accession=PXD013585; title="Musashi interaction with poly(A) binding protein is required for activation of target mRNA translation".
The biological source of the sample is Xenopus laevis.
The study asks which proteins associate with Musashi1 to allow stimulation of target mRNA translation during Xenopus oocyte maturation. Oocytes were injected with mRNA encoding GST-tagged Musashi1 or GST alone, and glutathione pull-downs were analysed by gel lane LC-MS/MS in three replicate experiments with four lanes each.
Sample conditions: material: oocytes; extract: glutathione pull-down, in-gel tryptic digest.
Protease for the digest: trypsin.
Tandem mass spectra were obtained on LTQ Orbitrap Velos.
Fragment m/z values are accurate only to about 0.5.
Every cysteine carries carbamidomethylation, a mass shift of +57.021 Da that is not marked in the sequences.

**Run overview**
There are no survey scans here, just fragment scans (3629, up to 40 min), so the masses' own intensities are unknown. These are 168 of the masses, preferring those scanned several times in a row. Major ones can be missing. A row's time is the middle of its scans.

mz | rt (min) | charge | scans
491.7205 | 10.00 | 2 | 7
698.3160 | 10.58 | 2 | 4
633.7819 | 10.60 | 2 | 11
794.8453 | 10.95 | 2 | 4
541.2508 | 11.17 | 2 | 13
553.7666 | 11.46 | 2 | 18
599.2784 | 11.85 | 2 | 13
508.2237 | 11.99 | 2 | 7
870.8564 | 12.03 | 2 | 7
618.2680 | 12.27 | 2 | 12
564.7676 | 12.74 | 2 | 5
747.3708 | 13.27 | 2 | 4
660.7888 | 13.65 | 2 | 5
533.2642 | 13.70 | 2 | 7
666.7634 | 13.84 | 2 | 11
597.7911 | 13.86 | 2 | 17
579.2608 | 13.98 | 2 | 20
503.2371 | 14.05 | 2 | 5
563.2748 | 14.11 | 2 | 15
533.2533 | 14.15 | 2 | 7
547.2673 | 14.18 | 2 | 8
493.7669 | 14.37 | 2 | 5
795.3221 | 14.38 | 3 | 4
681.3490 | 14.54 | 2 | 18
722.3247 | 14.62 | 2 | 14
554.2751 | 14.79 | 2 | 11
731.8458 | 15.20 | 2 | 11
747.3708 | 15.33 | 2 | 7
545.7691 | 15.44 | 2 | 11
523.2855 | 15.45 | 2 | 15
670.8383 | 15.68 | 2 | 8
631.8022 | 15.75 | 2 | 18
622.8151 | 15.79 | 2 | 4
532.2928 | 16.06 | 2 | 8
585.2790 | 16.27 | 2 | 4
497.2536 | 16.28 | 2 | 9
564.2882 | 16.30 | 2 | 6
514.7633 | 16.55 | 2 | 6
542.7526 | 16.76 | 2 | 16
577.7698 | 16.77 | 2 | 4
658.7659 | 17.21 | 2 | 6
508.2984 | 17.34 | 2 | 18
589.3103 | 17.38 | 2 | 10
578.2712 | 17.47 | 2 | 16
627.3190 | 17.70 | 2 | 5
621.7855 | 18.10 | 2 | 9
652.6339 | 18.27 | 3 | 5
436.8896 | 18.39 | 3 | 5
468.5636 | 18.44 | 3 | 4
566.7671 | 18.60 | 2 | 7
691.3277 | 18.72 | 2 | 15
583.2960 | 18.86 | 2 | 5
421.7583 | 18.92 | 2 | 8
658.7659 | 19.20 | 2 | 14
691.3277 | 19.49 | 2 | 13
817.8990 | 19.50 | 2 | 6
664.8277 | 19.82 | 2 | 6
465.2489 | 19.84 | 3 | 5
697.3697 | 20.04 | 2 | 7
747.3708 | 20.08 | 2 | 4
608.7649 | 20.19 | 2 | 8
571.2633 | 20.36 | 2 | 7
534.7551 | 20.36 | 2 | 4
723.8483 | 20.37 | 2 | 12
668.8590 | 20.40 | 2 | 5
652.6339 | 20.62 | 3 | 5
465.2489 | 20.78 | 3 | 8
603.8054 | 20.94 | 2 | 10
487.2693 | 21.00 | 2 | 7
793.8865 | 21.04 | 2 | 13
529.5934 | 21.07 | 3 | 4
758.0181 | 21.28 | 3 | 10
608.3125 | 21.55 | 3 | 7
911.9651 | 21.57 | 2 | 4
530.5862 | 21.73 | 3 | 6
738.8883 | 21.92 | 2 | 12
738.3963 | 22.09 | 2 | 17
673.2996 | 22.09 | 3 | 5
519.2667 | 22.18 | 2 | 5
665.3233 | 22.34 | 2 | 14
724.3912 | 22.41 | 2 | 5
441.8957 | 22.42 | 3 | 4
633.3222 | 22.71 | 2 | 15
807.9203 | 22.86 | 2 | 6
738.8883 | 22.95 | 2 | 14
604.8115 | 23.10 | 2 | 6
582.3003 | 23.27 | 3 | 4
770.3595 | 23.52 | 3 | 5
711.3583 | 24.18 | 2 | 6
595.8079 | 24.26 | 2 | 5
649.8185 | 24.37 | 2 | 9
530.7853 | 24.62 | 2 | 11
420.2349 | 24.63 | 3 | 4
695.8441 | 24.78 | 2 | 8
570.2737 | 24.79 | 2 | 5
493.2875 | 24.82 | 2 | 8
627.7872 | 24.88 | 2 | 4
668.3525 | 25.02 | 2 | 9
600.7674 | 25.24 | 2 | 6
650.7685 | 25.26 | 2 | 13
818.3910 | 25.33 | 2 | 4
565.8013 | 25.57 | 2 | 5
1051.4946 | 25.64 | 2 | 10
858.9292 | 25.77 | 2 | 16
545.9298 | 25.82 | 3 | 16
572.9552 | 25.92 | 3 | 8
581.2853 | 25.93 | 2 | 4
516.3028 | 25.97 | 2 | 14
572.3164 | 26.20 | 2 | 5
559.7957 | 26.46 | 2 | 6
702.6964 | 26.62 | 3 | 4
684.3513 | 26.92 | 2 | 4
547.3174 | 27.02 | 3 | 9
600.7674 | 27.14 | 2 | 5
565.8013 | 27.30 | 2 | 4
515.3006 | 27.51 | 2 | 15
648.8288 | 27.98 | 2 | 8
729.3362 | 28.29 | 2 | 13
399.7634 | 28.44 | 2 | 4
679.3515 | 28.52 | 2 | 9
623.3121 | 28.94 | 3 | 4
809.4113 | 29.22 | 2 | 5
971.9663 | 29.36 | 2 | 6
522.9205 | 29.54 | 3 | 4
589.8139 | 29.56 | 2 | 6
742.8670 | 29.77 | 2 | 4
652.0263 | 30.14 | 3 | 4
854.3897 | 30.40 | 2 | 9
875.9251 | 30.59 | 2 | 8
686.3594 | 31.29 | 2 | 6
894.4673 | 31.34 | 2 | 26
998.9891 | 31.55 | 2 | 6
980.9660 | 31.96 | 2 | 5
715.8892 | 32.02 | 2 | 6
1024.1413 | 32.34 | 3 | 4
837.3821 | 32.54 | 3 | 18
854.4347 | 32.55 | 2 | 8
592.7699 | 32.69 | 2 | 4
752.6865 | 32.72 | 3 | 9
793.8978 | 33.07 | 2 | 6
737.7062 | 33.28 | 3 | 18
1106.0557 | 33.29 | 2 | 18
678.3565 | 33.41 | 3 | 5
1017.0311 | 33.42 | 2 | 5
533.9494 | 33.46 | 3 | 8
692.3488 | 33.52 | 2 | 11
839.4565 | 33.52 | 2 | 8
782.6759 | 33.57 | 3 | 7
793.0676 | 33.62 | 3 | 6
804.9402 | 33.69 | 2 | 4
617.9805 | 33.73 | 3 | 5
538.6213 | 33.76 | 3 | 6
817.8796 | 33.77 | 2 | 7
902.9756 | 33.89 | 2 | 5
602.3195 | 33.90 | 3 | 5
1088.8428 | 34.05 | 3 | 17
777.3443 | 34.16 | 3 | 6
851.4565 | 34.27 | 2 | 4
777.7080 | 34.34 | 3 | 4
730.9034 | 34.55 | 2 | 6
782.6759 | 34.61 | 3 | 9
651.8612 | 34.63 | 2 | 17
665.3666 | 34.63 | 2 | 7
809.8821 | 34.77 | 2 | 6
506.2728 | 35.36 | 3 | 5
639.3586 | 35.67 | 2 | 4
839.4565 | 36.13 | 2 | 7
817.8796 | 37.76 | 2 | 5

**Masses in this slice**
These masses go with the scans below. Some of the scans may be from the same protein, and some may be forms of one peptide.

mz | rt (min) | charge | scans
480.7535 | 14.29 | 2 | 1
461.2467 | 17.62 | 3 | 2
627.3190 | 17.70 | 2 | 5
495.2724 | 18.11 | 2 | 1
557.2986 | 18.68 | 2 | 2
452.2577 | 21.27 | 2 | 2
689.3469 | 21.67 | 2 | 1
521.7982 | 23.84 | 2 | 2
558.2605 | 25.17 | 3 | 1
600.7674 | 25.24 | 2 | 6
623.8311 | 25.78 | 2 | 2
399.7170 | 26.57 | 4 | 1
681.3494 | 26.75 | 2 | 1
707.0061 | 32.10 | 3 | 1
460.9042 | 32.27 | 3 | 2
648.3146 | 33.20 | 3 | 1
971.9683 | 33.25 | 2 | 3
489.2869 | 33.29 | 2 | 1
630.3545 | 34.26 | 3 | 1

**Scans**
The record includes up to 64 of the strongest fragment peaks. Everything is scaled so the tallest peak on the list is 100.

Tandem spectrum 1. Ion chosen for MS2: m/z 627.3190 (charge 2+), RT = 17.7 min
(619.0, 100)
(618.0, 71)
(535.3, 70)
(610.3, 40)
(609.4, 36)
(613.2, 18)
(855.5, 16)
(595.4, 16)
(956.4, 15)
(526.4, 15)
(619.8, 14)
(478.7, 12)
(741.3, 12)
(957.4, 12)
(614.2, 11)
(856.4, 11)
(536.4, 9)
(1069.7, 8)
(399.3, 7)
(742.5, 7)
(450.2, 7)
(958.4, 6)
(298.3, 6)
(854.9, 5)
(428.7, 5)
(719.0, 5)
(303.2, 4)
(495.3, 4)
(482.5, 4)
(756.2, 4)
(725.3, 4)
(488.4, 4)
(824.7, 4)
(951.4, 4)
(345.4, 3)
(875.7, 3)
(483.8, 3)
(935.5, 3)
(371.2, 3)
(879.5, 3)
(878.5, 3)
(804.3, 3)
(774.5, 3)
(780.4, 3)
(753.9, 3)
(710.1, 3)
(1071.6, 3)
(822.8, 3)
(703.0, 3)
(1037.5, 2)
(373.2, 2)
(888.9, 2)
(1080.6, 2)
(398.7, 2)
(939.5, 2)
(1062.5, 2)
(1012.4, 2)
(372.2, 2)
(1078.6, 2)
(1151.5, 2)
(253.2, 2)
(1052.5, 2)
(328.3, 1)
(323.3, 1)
Candidate sequences:
* AILTNQYM(+15.99)QR - confident
Fragment matches:
298.3,b3
303.2,y2
399.3,b4
450.2,y3
478.7,y7^2
495.3,b5-18
526.4,y8-18^2
535.3,y8^2
595.4,y4-18
613.2,y4
618.0,p-18^2
741.3,y5
742.5,y5 M+1
804.3,b7
855.5,y6
856.4,y6 M+1
939.5,y7-17
951.4,b8
956.4,y7
1069.7,y8

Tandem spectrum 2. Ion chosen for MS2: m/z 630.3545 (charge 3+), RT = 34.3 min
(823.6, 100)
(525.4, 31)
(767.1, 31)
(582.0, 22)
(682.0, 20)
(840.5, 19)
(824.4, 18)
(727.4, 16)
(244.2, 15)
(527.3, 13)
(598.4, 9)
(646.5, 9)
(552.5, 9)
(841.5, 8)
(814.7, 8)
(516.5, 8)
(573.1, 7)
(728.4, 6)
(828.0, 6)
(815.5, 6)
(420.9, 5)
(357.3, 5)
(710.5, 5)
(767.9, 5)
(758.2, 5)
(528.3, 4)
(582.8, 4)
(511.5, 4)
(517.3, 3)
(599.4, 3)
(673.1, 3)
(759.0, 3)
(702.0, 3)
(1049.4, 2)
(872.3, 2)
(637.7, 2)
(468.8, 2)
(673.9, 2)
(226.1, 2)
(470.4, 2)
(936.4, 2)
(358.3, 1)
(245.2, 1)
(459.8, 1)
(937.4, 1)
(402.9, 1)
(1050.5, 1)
Candidate sequences:
* ERNPPLNDIIEAGLIPK - confident
Fragment matches:
244.2,y2
357.3,y3
358.3,y3 M+1
420.9,y8^2
470.4,y4
525.4,b9^2
527.3,y5
528.3,y5 M+1
582.0,b10^2
598.4,y6
599.4,y6 M+1
646.5,b11^2
682.0,b12^2
727.4,y7
728.4,y7 M+1
767.1,b14^2
823.6,b15^2
840.5,y8
841.5,y8 M+1
936.4,b8
937.4,b8 M+1
1049.4,b9
1050.5,b9 M+1

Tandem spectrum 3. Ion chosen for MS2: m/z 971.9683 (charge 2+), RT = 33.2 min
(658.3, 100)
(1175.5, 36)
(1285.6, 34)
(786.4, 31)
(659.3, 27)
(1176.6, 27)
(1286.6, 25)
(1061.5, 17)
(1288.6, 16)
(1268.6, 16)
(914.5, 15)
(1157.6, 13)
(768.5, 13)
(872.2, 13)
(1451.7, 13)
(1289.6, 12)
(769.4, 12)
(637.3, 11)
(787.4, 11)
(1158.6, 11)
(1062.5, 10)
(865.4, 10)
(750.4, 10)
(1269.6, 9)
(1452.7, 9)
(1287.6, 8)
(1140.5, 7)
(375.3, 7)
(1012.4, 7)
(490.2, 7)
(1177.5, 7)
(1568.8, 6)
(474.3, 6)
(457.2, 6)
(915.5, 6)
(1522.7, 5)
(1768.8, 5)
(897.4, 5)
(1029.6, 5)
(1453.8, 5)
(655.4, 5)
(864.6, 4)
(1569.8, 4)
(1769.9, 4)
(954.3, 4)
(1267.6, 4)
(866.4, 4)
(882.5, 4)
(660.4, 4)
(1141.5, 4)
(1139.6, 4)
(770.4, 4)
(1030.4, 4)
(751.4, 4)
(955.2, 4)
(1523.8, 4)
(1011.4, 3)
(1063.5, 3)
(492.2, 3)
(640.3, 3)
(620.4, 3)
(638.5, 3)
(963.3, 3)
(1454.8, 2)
Candidate sequences:
* SLGYAYINFQQPADAER - confident
Fragment matches:
375.3,y3
474.3,b5-18
490.2,y4
492.2,b5
637.3,b6-18
638.5,b6-18 M+1
640.3,y6-18
655.4,b6
658.3,y6
659.3,y6 M+1
750.4,b7-18
768.5,b7
786.4,y7
787.4,y7 M+1
864.6,b8-18
865.4,b8-17
866.4,b8-17 M+1
872.2,y15^2
882.5,b8
897.4,y8-17
914.5,y8
915.5,y8 M+1
1012.4,b9-17
1029.6,b9
1030.4,b9 M+1
1061.5,y9
1062.5,y9 M+1
1139.6,b10-18
1140.5,b10-17
1141.5,b10-17 M+1
1157.6,b10
1175.5,y10
1176.6,y10 M+1
1267.6,b11-18
1268.6,b11-17
1269.6,b11-17 M+1
1285.6,b11
1286.6,b11 M+1
1288.6,y11
1289.6,y11 M+1
1451.7,y12
1452.7,y12 M+1
1522.7,y13
1523.8,y13 M+1
1568.8,b14
1569.8,b14 M+1
1768.8,b16
1769.9,b16 M+1

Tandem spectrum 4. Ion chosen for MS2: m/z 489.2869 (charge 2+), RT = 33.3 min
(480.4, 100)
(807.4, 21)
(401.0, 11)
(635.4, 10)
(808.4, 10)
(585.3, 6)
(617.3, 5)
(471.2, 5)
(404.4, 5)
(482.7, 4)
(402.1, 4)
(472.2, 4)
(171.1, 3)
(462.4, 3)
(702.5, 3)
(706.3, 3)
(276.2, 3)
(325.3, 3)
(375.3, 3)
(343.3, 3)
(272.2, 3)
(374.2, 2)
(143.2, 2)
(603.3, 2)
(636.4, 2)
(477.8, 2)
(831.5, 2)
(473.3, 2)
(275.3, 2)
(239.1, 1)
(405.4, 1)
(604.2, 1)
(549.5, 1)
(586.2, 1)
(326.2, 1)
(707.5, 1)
Candidate sequences:
* GITAFLVEK - confident
Fragment matches:
143.2,a2
171.1,b2
272.2,b3
276.2,y2
325.3,b4-18
343.3,b4
375.3,y3
404.4,y7^2
471.2,y4-17
480.4,p-18^2
585.3,b6-18
586.2,b6-18 M+1
603.3,b6
604.2,b6 M+1
617.3,y5-18
635.4,y5
636.4,y5 M+1
702.5,b7
706.3,y6
707.5,y6 M+1
807.4,y7
808.4,y7 M+1
831.5,b8

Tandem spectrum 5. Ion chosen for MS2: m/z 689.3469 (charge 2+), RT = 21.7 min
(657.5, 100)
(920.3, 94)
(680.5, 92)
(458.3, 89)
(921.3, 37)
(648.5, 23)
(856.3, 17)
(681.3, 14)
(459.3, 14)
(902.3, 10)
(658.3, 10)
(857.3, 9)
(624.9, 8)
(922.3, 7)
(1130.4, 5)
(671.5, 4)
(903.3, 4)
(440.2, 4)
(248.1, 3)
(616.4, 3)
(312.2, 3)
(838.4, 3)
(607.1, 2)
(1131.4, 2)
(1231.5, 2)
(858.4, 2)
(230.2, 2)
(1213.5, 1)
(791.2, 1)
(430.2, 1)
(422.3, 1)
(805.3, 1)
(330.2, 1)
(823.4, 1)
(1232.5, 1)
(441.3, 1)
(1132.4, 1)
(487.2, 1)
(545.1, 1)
Candidate sequences:
* ECLVM(+15.99)RDPLTK - confident
Fragment matches:
248.1,y2
440.2,y4-18
458.3,y4
459.3,y4 M+1
624.9,y10^2
680.5,p-18^2
805.3,b6
902.3,b7-18
920.3,b7
921.3,b7 M+1
1130.4,b9
1131.4,b9 M+1
1213.5,b10-18

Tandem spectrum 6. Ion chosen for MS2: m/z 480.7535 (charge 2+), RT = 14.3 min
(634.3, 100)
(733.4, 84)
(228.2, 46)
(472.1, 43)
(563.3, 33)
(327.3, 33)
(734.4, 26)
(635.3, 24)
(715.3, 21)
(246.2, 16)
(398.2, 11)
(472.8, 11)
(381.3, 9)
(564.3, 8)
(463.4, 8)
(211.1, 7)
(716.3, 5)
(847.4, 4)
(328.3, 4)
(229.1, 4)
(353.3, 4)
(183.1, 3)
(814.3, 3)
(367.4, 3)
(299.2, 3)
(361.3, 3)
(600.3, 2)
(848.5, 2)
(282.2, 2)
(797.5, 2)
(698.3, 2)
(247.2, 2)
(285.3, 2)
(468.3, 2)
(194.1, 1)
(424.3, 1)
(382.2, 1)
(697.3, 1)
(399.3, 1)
Candidate sequences:
* LNVASDDVK - confident
Fragment matches:
211.1,b2-17
228.2,b2
246.2,y2
282.2,y5^2
299.2,a3
327.3,b3
361.3,y3
367.4,y7^2
381.3,b4-17
382.2,b4-17 M+1
398.2,b4
399.3,b4 M+1
468.3,b5-17
472.1,p-18^2
563.3,y5
564.3,y5 M+1
600.3,b6
634.3,y6
635.3,y6 M+1
697.3,b7-18
698.3,b7-17
715.3,b7
733.4,y7
734.4,y7 M+1
797.5,b8-17
814.3,b8
847.4,y8
848.5,y8 M+1

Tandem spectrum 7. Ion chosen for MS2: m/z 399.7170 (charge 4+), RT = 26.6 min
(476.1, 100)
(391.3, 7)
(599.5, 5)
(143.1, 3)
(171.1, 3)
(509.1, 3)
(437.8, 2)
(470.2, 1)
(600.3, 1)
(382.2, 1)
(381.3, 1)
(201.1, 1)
Candidate sequences:
* AVDLPHM(+15.99)DIEALKK - fairly confident
Fragment matches:
143.1,a2
171.1,b2
476.1,y12^3
509.1,y13^3
599.5,y10^2

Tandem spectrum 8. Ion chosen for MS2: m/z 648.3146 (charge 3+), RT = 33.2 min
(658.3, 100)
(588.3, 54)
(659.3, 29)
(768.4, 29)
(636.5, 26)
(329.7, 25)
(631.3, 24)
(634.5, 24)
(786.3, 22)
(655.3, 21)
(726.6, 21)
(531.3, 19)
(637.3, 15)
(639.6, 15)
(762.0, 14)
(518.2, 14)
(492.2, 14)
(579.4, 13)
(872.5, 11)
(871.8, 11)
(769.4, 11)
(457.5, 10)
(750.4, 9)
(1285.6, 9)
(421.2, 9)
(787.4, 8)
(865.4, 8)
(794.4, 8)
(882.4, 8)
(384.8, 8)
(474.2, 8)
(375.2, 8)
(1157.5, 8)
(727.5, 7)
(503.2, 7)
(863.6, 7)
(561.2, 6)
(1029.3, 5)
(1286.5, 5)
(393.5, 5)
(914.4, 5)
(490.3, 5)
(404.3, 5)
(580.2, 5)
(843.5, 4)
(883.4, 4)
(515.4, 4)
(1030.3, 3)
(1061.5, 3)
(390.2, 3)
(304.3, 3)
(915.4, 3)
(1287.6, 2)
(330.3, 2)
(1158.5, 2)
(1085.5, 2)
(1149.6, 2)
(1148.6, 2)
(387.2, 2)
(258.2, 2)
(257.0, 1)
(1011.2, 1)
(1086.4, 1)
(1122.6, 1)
Same neutral mass as scan 3, in a different charge state and at about the same time. Recurring here: that scan's b11, y3, y4, y6, y7, y8, y9 and y15^2.
Candidate sequences:
* SLGYAYINFQQPADAER - confident
Fragment matches:
258.2,b3
329.7,y6^2
375.2,y3
421.2,b4
474.2,b5-18
490.3,y4
492.2,b5
515.4,b9^2
531.3,y9^2
561.2,y5
579.4,b10^2 or y10-18^2
588.3,y10^2
634.5,b11-18^2
655.3,b6
658.3,y6
659.3,y6 M+1
726.6,y12^2
750.4,b7-18
762.0,y13^2
768.4,b7
769.4,b7 M+1
786.3,y7
787.4,y7 M+1
843.5,y14^2
865.4,b8-17
871.8,y15^2
882.4,b8
883.4,b8 M+1
914.4,y8
915.4,y8 M+1
1029.3,b9
1030.3,b9 M+1
1061.5,y9
1285.6,b11
1286.5,b11 M+1

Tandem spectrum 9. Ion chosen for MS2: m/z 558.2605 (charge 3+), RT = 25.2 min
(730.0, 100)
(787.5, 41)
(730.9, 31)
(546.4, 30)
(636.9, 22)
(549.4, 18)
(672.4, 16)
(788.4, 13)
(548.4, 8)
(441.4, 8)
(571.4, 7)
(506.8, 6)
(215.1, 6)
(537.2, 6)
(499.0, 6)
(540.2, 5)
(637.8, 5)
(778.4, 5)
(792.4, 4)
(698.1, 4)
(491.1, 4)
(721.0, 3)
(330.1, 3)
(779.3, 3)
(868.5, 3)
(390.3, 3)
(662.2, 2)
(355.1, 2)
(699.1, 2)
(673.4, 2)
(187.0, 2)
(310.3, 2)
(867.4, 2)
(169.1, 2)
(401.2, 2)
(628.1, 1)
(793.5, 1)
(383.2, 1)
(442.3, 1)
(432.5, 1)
Candidate sequences:
* VDDAM(+15.99)LMFDKTTNR - tentative
* VDDAMLM(+15.99)FDKTTNR - tentative
Localization is not certain.
Fragment matches (top candidate):
187.0,a2
215.1,b2
330.1,b3
390.3,y3
401.2,b4
441.4,y7^2
491.1,y4
506.8,y8^2
636.9,y10^2
672.4,y11^2
721.0,y12-18^2
730.0,y12^2
778.4,y13-18^2
787.5,y13^2
792.4,b7
793.5,b7 M+1

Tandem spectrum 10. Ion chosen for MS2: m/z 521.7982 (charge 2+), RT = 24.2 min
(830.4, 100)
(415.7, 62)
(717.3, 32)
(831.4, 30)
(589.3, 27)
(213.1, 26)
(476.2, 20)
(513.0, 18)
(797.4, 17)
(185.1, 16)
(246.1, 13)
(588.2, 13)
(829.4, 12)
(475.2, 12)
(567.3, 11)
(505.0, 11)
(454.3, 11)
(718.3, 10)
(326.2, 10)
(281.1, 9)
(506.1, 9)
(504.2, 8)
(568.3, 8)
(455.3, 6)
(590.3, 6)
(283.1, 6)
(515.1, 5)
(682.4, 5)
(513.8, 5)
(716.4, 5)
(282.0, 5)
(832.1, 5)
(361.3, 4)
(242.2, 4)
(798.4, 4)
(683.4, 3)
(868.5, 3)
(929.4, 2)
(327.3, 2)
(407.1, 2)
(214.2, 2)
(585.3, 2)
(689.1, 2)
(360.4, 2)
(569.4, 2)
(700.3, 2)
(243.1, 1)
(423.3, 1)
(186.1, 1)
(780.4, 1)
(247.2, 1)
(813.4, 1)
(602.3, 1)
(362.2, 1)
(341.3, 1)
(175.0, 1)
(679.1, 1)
Candidate sequences:
* VILEIDNAR - fairly confident
Fragment matches:
185.1,a2
213.1,b2
246.1,y2
326.2,b3
415.7,y7^2
455.3,b4
475.2,y4
513.0,p-18^2
588.2,y5
717.3,y6
718.3,y6 M+1
797.4,b7
798.4,b7 M+1
830.4,y7
831.4,y7 M+1
868.5,b8

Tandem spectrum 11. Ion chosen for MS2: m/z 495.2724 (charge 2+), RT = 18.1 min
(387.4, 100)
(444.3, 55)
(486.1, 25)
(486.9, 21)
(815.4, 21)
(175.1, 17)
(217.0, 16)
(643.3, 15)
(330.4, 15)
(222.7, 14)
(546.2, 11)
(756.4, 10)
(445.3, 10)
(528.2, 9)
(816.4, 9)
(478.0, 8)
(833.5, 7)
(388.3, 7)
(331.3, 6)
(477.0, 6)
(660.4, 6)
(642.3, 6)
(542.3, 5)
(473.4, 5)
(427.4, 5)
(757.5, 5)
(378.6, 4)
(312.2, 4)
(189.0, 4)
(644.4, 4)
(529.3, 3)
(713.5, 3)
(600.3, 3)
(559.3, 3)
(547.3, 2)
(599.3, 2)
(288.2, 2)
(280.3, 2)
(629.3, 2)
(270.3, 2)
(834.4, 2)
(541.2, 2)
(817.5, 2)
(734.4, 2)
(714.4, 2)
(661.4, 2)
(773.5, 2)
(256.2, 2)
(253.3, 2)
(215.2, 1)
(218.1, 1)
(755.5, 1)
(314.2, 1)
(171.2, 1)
Candidate sequences:
* SEITDLRR - confident
Fragment matches:
175.1,y1
189.0,a2
217.0,b2
280.3,y4^2
312.2,b3-18
387.4,y6^2
427.4,y3-17
444.3,y3
445.3,y3 M+1
486.1,p-18^2
528.2,b5-18
529.3,b5-18 M+1
541.2,y4-18
542.3,y4-17
546.2,b5
547.3,b5 M+1
559.3,y4
642.3,y5-18
643.3,y5-17
644.4,y5-17 M+1
660.4,y5
661.4,y5 M+1
755.5,y6-18
756.4,y6-17
757.5,y6-17 M+1
815.4,b7
816.4,b7 M+1

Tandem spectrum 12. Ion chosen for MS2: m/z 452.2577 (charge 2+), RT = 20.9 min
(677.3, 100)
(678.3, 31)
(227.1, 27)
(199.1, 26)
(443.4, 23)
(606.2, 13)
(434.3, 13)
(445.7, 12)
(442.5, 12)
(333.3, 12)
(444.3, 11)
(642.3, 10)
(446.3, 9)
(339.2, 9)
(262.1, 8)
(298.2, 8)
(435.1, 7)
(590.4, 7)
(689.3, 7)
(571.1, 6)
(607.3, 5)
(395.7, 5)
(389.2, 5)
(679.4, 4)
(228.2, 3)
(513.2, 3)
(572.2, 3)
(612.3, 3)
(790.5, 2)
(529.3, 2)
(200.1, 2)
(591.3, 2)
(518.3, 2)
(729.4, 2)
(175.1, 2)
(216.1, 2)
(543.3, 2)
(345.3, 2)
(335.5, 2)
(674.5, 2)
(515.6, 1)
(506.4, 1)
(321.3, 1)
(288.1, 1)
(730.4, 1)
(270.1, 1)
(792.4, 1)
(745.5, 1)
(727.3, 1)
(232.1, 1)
Candidate sequences:
* LLACIASR - fairly confident
Fragment matches:
199.1,a2
227.1,b2
262.1,y2
298.2,b3
333.3,y3
339.2,y6^2
395.7,y7^2
443.4,p-18^2
446.3,y4
571.1,b5
572.2,b5 M+1
606.2,y5
607.3,y5 M+1
642.3,b6
677.3,y6
678.3,y6 M+1
790.5,y7

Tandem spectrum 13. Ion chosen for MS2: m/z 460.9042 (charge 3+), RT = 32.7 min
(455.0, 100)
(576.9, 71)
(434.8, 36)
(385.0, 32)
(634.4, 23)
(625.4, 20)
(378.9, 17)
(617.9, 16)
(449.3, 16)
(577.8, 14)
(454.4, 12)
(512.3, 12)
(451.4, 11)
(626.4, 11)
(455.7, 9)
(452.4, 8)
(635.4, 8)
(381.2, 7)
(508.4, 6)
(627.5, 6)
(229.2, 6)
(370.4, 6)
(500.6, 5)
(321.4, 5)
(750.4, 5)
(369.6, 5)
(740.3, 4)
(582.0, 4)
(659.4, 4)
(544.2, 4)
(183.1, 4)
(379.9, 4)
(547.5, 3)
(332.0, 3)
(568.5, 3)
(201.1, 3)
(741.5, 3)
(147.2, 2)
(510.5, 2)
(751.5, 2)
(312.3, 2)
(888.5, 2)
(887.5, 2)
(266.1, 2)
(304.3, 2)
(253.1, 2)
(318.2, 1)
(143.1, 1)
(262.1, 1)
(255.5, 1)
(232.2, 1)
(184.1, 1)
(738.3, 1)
Candidate sequences:
* LDHKFDLMYAK - fairly confident
Fragment matches:
147.2,y1
229.2,b2
321.4,b5^2
378.9,b6^2
381.2,y3
385.0,y9^3
455.0,p-18^3
508.4,y8^2
512.3,y4
576.9,y9^2
617.9,b10^2
625.4,y5
634.4,y10^2
740.3,y6
887.5,y7

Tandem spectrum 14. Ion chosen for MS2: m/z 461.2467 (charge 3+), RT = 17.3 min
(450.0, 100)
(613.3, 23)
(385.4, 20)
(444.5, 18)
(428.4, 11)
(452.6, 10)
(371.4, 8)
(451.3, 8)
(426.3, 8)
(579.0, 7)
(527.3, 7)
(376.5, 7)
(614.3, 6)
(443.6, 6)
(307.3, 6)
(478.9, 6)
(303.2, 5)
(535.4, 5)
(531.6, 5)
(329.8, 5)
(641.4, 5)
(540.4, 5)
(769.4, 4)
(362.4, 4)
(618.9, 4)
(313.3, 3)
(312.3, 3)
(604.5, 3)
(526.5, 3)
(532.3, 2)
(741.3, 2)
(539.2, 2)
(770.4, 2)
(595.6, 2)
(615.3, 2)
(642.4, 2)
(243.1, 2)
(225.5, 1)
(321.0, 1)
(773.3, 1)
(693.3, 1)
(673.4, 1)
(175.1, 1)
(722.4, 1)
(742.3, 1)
Against scan 1, this peptide measures about 128.09 Da heavier. Recurring here: that scan's y2, y3, y4, y5, y7^2 and y8^2. Moved by the same mass: that scan's b3 to 426.3 (b4 here), b4 to 527.3 (b5 here).
Candidate sequences:
* KAILTNQYM(+15.99)QR - confident
Fragment matches:
175.1,y1
303.2,y2
313.3,b3
371.4,y5^2
385.4,b7^2
426.3,b4
428.4,y6^2
450.0,y3
478.9,y7^2
527.3,b5
535.4,y8^2
540.4,b9^2
604.5,b10^2
613.3,y4
614.3,y4 M+1
641.4,b6
642.4,b6 M+1
741.3,y5
742.3,y5 M+1
769.4,b7
770.4,b7 M+1

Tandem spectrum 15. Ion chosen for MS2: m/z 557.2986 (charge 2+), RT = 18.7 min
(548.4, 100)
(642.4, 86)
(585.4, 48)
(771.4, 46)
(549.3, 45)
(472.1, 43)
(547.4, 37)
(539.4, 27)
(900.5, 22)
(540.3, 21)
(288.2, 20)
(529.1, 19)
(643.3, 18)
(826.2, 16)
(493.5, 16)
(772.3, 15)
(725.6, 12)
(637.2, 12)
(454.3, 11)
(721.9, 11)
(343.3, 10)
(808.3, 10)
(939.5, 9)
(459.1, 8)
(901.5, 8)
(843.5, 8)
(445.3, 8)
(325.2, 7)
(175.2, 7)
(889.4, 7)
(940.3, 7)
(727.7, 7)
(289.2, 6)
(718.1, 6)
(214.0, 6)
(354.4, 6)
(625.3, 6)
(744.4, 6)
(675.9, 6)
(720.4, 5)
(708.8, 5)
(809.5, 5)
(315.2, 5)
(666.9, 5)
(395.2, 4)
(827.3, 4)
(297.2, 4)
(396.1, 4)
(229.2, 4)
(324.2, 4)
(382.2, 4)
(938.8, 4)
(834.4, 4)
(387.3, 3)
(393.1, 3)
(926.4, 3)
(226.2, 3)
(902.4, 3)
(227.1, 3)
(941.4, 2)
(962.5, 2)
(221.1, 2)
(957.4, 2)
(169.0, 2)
Candidate sequences:
* DSTQPIPSIR - fairly confident
Fragment matches:
288.2,y2
454.3,y4-18
472.1,y4
529.1,b5
548.4,p-18^2
585.4,y5
625.3,b6-17
642.4,b6
643.3,b6 M+1
808.3,b8-18
826.2,b8
827.3,b8 M+1
939.5,b9

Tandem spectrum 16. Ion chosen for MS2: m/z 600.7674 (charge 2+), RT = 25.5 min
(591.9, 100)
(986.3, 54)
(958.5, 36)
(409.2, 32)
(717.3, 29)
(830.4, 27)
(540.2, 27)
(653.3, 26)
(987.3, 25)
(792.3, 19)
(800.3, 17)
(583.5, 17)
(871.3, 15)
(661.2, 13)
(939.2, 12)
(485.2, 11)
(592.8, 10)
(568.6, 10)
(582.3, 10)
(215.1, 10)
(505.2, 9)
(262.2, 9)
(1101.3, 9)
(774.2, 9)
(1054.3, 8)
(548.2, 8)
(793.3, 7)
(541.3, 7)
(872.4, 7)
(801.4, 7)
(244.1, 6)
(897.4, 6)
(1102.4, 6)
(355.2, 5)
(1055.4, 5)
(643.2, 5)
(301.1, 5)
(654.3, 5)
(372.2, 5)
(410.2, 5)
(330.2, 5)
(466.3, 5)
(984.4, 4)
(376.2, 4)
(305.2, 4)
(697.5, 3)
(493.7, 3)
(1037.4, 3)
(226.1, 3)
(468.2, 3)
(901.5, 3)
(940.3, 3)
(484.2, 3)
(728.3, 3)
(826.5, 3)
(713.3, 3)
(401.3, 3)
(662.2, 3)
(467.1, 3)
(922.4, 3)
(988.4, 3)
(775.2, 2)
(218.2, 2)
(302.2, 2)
Candidate sequences:
* VDDAM(+15.99)LMFDK - confident
Fragment matches:
215.1,b2
244.1,y2-18
262.2,y2
330.2,b3
409.2,y3
410.2,y3 M+1
493.7,y8^2
540.2,y4
541.3,y4 M+1
548.2,b5
591.9,p-18^2
643.2,b6-18
653.3,y5
654.3,y5 M+1
661.2,b6
662.2,b6 M+1
774.2,b7-18
775.2,b7-18 M+1
792.3,b7
793.3,b7 M+1
800.3,y6
801.4,y6 M+1
871.3,y7
872.4,y7 M+1
939.2,b8
940.3,b8 M+1
986.3,y8
987.3,y8 M+1
1054.3,b9
1055.4,b9 M+1
1101.3,y9
1102.4,y9 M+1

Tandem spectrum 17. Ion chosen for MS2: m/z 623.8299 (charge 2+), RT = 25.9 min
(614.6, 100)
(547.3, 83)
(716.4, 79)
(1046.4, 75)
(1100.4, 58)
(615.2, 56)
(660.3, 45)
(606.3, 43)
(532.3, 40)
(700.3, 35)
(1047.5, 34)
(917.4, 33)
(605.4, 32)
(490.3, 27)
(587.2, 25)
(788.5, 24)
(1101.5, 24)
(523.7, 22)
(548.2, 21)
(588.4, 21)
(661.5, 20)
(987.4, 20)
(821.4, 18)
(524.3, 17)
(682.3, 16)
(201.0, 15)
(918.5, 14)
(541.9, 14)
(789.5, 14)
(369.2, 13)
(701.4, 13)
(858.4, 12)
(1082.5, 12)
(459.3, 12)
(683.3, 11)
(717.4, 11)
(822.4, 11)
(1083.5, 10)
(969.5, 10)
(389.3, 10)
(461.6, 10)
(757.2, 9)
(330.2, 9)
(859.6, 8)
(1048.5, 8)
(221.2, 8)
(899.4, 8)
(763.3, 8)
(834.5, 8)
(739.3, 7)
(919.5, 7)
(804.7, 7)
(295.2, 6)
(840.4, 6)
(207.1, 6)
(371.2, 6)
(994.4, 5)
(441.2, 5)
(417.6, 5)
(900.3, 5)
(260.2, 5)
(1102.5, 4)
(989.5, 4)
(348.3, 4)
Candidate sequences:
* SIEEQLGTEIK - fairly confident
* EELSELASQIK - doubtful
More than one peptide fits the precursor and some of the fragments.
Fragment matches (top candidate):
201.0,b2
260.2,y2
330.2,b3
371.2,y3-18
389.3,y3
441.2,b4-18
459.3,b4 or y8^2
490.3,y4
523.7,y9^2
547.3,y5
548.2,y5 M+1
587.2,b5
614.6,p-18^2
660.3,y6
661.5,y6 M+1
682.3,b6-18
700.3,b6
701.4,b6 M+1
739.3,b7-18
757.2,b7
788.5,y7
789.5,y7 M+1
840.4,b8-18
858.4,b8
899.4,y8-18
917.4,y8
918.5,y8 M+1
987.4,b9
1046.4,y9
1047.5,y9 M+1
1082.5,b10-18
1083.5,b10-18 M+1
1100.4,b10
1101.5,b10 M+1

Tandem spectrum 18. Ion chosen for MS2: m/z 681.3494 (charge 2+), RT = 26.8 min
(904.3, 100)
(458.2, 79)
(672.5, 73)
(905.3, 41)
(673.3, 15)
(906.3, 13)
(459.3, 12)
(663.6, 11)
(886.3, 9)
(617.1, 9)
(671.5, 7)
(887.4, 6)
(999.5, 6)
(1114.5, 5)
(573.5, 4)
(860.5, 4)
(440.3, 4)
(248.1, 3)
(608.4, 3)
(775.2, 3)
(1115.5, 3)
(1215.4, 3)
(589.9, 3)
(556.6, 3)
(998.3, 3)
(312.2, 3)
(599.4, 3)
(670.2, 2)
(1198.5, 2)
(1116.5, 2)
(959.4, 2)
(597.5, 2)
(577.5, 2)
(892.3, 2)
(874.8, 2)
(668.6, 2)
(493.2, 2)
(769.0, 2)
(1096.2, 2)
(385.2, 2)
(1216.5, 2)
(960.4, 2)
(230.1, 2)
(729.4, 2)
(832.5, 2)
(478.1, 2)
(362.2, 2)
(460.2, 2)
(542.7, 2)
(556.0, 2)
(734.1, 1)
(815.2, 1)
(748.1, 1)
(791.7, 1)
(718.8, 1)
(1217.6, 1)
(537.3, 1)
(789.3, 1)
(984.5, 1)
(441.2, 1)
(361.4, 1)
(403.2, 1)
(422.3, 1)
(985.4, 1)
Against scan 5, the neutral mass is about 16.00 Da lighter. The peaks in common include that scan's y2 and y4. Shifted by that mass, divided by the ion's charge: that scan's b6 to 789.3, b7 to 904.3, b9 to 1114.5, y10^2 to 617.1.
Candidate sequences:
* ECLVMRDPLTK - confident
Fragment matches:
248.1,y2
440.3,y4-18
458.2,y4
459.3,y4 M+1
617.1,y10^2
672.5,p-18^2
789.3,b6
860.5,y7
886.3,b7-18
904.3,b7
905.3,b7 M+1
959.4,y8
1114.5,b9
1115.5,b9 M+1
1198.5,b10-17

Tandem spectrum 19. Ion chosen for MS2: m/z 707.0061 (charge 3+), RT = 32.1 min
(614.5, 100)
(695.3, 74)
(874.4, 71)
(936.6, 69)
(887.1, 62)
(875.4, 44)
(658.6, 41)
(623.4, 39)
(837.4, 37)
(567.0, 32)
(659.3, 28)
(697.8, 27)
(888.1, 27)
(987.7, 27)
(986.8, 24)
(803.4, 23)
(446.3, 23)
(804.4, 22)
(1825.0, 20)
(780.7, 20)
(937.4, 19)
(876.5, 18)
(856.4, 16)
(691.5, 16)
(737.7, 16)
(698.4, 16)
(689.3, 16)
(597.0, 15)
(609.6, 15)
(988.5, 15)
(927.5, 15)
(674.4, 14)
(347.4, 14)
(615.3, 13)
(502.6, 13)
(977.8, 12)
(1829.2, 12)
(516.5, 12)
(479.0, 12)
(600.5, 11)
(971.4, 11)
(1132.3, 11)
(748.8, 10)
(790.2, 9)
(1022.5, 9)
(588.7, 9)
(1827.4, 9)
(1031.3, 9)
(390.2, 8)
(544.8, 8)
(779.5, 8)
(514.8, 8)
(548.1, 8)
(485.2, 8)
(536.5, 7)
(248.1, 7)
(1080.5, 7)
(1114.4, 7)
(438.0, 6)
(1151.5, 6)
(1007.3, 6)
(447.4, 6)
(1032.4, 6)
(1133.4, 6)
Candidate sequences:
* SGDEEQQEQTIAEDLVVTK - confident
Fragment matches:
248.1,y2
347.4,y3
438.0,y8^2
446.3,y4
447.4,y4 M+1
485.2,y9-18^2
516.5,b9^2
544.8,y10^2
567.0,b10^2
614.5,b11-18^2
623.4,b11^2
658.6,b12^2
674.4,y6
737.7,y13^2
780.7,b14^2
803.4,y7
837.4,b15^2
856.4,y8-18
874.4,y8
875.4,y8 M+1
887.1,b16^2
927.5,b17-18^2
936.6,b17^2
986.8,b18^2
987.7,y9
988.5,y17^2
1031.3,b9
1032.4,b9 M+1
1114.4,b10-18
1132.3,b10
1133.4,b10 M+1

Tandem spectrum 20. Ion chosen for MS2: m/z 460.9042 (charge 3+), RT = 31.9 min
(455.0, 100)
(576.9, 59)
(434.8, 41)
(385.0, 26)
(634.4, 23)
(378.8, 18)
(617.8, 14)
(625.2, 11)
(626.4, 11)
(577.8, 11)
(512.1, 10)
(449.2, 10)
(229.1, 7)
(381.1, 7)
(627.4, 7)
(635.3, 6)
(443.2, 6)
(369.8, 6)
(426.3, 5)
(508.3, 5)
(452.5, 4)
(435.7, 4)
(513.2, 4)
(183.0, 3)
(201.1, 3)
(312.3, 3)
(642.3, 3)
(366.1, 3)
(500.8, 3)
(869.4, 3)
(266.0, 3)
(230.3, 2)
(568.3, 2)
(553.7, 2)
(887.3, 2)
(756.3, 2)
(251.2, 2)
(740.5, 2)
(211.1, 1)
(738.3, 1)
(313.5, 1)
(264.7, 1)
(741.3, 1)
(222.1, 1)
Same precursor as scan 13. Shared peaks include scan 13's y3, y4, y5, y7, y8^2, y9^2, y9^3 and y10^2.
Candidate sequences:
* LDHKFDLMYAK - fairly confident
Fragment matches:
229.1,b2
366.1,b3
378.8,b6^2
381.1,y3
385.0,y9^3
434.8,b7^2
455.0,p-18^3
500.8,b8^2
508.3,y8^2
512.1,y4
513.2,y4 M+1
576.9,y9^2
617.8,b10^2
625.2,y5
634.4,y10^2
756.3,b6
869.4,b7
887.3,y7

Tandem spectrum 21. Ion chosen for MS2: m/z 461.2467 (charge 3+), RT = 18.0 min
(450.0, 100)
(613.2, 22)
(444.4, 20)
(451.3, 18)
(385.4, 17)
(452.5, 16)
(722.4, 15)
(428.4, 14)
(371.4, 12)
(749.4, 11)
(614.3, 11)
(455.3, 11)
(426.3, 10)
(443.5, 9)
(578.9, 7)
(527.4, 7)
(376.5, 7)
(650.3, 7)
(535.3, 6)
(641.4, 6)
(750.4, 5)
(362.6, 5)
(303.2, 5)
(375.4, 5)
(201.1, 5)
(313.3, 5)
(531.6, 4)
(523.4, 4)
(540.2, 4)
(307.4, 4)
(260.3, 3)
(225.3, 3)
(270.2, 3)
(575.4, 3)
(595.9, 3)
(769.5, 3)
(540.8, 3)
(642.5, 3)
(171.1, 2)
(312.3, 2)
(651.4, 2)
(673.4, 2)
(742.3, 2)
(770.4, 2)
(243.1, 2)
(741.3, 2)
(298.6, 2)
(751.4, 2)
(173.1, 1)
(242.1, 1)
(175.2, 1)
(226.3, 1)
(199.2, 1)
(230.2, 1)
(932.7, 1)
Same precursor as scan 14. The peaks in common include that scan's b9^2, y2, y3, y4, y5, y5^2, y6^2 and y8^2.
Candidate sequences:
* KAILTNQYM(+15.99)QR - confident
Fragment matches:
303.2,y2
313.3,b3
371.4,y5^2
385.4,b7^2
426.3,b4
428.4,y6^2
450.0,y3
455.3,p-18^3
527.4,b5
535.3,y8^2
540.2,b9^2
613.2,y4
614.3,y4 M+1
641.4,b6
642.5,b6 M+1
741.3,y5
769.5,b7
770.4,b7 M+1

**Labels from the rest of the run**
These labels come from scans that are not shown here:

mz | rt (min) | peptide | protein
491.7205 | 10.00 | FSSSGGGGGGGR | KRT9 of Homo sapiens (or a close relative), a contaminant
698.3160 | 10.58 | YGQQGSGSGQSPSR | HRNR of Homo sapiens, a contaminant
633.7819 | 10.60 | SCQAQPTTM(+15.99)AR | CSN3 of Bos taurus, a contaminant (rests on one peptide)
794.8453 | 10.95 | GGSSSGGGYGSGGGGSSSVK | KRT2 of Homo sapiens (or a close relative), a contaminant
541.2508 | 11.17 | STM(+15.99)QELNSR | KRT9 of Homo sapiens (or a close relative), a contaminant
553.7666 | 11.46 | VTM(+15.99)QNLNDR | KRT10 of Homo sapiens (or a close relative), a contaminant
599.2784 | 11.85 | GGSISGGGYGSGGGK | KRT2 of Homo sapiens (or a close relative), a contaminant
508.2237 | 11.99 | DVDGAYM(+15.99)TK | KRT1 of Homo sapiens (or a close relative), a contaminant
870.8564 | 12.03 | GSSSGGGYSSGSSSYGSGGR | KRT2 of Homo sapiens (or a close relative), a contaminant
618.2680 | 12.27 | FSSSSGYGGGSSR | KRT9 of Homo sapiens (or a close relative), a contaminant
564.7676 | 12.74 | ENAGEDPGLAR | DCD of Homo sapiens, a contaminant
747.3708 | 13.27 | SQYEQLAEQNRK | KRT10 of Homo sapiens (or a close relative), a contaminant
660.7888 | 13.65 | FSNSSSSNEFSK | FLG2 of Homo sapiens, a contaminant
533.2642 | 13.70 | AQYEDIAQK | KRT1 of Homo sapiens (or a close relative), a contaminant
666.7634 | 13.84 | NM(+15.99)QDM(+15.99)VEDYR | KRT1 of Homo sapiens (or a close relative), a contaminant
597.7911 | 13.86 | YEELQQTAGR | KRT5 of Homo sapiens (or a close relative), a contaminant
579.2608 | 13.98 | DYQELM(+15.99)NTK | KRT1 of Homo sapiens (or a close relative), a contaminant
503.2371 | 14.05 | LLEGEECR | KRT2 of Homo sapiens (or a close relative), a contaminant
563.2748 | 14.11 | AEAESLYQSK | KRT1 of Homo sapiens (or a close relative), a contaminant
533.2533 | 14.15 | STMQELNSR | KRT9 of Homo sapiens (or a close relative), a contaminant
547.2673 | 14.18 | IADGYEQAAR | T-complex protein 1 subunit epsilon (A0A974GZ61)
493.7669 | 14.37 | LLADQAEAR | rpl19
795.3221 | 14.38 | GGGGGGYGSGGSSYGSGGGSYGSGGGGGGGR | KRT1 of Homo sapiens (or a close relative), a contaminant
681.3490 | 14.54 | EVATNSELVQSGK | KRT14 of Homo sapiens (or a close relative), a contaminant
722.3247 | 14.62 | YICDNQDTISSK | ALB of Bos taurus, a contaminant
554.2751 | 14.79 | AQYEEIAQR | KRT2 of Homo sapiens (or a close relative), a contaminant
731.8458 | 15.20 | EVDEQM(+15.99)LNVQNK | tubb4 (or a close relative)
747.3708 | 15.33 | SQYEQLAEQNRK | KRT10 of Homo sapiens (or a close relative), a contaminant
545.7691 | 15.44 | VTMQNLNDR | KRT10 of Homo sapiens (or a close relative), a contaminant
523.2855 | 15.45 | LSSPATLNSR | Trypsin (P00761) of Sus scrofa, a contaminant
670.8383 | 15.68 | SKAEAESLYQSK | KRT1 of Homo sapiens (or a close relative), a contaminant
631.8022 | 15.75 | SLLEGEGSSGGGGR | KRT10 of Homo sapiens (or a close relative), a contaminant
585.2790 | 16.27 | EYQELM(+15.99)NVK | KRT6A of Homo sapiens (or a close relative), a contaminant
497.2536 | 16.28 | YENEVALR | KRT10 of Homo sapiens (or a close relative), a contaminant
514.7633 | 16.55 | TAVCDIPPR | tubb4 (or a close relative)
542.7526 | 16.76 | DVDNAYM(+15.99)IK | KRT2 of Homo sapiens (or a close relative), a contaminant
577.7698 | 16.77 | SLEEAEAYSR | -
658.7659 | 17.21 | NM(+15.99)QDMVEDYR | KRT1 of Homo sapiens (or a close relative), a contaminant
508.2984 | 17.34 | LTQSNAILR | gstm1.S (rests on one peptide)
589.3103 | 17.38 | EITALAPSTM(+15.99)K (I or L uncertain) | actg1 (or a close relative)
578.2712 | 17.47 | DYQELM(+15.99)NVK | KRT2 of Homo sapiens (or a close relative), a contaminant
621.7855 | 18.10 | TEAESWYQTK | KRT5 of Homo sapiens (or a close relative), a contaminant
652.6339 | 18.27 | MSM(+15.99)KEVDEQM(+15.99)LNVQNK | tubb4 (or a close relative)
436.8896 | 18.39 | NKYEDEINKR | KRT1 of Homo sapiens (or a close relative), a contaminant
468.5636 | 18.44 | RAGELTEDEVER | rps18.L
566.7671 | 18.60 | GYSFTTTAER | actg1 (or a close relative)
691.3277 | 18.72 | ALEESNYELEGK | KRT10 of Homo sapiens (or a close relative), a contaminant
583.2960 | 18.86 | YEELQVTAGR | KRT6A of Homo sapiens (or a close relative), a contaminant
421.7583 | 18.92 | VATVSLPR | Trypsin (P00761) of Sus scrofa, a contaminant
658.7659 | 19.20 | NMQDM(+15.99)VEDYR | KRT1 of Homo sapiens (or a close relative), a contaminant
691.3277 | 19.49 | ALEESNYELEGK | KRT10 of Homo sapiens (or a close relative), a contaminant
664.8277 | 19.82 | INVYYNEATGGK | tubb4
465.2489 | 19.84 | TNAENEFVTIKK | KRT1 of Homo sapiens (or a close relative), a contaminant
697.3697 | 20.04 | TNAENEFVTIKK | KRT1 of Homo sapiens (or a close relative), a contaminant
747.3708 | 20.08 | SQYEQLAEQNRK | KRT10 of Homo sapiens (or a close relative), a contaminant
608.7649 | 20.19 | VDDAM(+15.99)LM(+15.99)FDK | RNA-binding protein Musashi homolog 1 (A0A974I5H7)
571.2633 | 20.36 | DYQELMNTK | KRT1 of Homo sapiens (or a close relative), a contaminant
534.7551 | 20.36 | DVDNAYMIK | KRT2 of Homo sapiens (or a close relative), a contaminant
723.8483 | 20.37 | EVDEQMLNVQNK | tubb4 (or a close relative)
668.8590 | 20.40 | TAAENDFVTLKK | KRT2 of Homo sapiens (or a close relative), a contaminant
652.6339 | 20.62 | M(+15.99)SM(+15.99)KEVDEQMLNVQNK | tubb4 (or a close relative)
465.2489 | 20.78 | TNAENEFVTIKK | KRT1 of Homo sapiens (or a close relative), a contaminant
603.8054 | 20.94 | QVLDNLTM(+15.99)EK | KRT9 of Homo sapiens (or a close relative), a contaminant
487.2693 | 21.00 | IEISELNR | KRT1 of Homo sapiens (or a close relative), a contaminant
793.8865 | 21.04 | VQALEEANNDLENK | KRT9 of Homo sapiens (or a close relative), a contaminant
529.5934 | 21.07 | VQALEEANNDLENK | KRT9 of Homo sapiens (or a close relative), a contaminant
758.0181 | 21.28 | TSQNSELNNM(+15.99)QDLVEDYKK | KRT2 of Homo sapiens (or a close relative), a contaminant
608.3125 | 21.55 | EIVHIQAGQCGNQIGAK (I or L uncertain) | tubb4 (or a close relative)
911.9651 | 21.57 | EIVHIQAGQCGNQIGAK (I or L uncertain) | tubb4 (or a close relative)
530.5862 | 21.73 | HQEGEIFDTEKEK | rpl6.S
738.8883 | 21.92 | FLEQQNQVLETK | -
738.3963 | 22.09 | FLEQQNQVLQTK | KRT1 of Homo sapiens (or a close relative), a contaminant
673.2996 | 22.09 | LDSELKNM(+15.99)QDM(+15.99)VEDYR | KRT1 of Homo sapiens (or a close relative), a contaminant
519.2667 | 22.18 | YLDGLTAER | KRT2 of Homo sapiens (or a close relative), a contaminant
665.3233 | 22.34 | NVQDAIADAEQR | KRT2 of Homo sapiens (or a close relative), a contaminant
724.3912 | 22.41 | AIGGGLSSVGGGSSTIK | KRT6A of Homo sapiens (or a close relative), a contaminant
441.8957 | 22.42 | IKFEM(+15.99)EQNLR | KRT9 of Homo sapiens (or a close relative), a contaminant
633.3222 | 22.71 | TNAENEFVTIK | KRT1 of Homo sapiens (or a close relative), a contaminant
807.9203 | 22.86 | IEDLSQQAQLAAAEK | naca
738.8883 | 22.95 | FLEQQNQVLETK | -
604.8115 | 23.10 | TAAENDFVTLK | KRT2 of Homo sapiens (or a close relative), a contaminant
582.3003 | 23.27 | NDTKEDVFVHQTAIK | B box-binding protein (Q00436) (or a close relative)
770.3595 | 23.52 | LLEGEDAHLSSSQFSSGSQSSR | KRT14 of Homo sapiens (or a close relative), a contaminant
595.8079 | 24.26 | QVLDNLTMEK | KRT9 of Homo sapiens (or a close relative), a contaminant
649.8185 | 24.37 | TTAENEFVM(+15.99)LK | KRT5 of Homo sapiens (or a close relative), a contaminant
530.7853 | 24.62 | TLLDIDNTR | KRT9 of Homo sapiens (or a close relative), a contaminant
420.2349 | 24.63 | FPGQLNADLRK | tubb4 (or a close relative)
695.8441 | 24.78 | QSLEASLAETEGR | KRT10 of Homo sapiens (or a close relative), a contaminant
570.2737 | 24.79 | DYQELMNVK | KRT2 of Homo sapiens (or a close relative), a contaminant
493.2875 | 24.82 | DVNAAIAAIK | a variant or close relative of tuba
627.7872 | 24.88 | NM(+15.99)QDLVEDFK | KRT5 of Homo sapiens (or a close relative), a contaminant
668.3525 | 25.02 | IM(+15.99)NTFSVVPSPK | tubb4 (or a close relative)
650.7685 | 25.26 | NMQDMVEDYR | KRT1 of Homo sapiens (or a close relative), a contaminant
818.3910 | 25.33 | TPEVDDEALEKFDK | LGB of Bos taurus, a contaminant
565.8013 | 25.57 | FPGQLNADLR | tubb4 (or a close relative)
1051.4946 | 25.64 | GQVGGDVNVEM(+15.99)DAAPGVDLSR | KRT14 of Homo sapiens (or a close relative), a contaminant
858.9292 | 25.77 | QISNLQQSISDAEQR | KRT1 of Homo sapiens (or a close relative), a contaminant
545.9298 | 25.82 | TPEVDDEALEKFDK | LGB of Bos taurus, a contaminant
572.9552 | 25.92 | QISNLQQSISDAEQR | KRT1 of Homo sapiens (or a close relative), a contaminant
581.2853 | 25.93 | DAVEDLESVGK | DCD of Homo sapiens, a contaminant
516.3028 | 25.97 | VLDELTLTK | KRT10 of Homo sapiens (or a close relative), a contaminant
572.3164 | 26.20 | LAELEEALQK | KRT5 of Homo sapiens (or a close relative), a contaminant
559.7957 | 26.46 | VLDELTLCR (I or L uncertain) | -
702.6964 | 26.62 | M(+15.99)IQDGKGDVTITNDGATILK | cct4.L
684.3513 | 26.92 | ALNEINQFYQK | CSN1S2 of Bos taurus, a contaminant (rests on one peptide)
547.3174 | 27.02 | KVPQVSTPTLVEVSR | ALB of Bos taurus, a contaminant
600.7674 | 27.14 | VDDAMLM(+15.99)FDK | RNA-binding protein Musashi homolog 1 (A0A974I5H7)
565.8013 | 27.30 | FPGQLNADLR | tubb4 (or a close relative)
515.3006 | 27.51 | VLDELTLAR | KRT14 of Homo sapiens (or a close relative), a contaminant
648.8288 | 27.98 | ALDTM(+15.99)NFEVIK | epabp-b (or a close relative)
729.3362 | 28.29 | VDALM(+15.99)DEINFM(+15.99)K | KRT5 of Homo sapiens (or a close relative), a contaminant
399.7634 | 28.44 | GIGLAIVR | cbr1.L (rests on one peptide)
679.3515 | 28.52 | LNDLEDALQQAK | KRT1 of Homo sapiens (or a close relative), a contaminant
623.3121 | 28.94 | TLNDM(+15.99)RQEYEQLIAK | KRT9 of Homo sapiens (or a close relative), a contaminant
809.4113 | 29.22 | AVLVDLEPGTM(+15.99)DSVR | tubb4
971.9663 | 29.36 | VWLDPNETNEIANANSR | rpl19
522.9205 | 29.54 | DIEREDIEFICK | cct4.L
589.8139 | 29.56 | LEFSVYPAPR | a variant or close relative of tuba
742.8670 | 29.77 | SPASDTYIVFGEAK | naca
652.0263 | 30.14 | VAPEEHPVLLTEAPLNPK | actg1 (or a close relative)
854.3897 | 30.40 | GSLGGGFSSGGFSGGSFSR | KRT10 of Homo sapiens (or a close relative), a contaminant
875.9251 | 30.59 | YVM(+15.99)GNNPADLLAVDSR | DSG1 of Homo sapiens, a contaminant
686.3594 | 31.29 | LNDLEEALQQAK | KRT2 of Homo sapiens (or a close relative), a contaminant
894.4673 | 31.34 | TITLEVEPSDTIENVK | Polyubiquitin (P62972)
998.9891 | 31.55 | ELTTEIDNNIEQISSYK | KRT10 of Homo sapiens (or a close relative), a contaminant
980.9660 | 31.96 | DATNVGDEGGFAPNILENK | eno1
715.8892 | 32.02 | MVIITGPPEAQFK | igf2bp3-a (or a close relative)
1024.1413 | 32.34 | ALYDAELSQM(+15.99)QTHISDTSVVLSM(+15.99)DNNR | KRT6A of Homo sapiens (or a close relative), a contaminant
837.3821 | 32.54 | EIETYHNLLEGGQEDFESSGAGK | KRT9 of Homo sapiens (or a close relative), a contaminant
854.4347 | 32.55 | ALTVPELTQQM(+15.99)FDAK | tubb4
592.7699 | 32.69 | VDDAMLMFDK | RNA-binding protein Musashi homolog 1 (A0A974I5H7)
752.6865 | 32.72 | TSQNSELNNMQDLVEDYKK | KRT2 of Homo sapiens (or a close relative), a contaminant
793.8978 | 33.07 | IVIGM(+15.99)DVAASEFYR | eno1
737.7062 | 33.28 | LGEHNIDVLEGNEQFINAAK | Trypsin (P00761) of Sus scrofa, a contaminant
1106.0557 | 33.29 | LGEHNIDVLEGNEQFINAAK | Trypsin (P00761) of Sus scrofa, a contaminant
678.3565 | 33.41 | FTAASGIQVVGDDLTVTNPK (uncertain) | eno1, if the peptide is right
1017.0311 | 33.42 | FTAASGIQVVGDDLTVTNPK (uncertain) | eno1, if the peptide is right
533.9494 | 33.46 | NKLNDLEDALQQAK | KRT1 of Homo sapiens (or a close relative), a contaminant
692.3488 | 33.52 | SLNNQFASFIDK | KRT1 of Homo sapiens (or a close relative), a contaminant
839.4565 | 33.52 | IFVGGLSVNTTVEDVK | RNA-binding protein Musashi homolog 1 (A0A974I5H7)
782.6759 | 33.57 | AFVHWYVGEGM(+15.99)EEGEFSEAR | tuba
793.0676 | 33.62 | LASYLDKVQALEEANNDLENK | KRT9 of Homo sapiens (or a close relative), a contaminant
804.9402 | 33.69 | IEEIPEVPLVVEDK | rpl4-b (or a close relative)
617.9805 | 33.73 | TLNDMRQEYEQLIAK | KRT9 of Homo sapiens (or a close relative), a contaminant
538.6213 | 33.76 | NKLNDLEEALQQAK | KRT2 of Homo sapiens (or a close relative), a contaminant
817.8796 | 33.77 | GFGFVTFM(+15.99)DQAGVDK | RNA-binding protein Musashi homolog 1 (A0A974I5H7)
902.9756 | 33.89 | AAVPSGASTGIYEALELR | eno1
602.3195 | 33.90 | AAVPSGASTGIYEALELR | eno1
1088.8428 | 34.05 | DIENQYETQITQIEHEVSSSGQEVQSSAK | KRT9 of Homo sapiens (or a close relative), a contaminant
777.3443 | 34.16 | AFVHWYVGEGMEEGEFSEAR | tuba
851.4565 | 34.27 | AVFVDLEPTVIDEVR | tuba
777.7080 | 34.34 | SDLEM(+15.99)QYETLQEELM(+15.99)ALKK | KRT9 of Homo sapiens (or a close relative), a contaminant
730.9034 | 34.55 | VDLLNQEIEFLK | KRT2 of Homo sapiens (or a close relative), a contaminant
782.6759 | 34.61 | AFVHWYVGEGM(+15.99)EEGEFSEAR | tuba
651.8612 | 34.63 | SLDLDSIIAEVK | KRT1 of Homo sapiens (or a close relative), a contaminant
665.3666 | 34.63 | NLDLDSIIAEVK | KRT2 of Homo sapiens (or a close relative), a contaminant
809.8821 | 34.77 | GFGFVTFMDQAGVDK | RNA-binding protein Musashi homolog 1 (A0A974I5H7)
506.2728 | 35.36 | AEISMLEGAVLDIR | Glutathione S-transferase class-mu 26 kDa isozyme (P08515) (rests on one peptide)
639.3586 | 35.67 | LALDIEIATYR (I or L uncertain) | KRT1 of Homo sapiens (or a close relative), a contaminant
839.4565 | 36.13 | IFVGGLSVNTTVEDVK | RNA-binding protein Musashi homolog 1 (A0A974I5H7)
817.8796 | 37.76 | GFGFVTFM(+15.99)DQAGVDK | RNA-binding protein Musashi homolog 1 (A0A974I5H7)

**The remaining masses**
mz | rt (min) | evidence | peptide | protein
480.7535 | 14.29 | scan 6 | LNVASDDVK | mdh1
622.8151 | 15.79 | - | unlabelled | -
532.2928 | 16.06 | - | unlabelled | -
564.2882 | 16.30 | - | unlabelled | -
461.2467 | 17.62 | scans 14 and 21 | KAILTNQYM(+15.99)QR | epabp-b (or a close relative)
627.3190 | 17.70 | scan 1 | AILTNQYM(+15.99)QR | epabp-b (or a close relative)
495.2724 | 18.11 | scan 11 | SEITDLRR | krt19.L (or a close relative)
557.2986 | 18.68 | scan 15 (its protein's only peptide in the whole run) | DSTQPIPSIR | gprin3.S (rests on one peptide)
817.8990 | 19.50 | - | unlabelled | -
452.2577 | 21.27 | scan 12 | LLACIASR | -
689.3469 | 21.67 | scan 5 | ECLVM(+15.99)RDPLTK | RNA-binding protein Musashi homolog 1 (A0A974I5H7)
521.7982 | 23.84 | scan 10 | VILEIDNAR | -
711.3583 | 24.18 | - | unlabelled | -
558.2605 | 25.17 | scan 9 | VDDAM(+15.99)LMFDKTTNR (site uncertain) | RNA-binding protein Musashi homolog 1 (A0A974I5H7)
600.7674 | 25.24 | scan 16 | VDDAM(+15.99)LMFDK | RNA-binding protein Musashi homolog 1 (A0A974I5H7)
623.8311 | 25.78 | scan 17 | SIEEQLGTEIK | -
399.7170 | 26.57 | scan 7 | AVDLPHM(+15.99)DIEALKK | rpl10a
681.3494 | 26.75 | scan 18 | ECLVMRDPLTK | RNA-binding protein Musashi homolog 1 (A0A974I5H7)
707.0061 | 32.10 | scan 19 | SGDEEQQEQTIAEDLVVTK | Pa2g4
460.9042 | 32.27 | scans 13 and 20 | LDHKFDLMYAK | tuba
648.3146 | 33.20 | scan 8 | SLGYAYINFQQPADAER | epabp-b
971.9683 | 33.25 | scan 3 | SLGYAYINFQQPADAER | epabp-b
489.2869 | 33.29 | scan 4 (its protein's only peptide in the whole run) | GITAFLVEK | ivd.S (rests on one peptide)
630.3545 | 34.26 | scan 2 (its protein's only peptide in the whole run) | ERNPPLNDIIEAGLIPK | kpna2 (or a close relative) (rests on one peptide)

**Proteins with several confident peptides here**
- Scans 1, 3, 8, 14 and 21: 3 peptides of Embryonic polyadenylate-binding protein B (epabp-b, Q6GR16). These scans cover residues 51-67 and 375-385 of its 629 residues. 2 of the peptides could also come from a close relative.
- Scans 5, 9, 16 and 18: 3 peptides of RNA-binding protein Musashi homolog 1 (XELAEV_18007554mg, A0A974I5H7). These scans cover residues 96-106 and 183-196 of its 388 residues.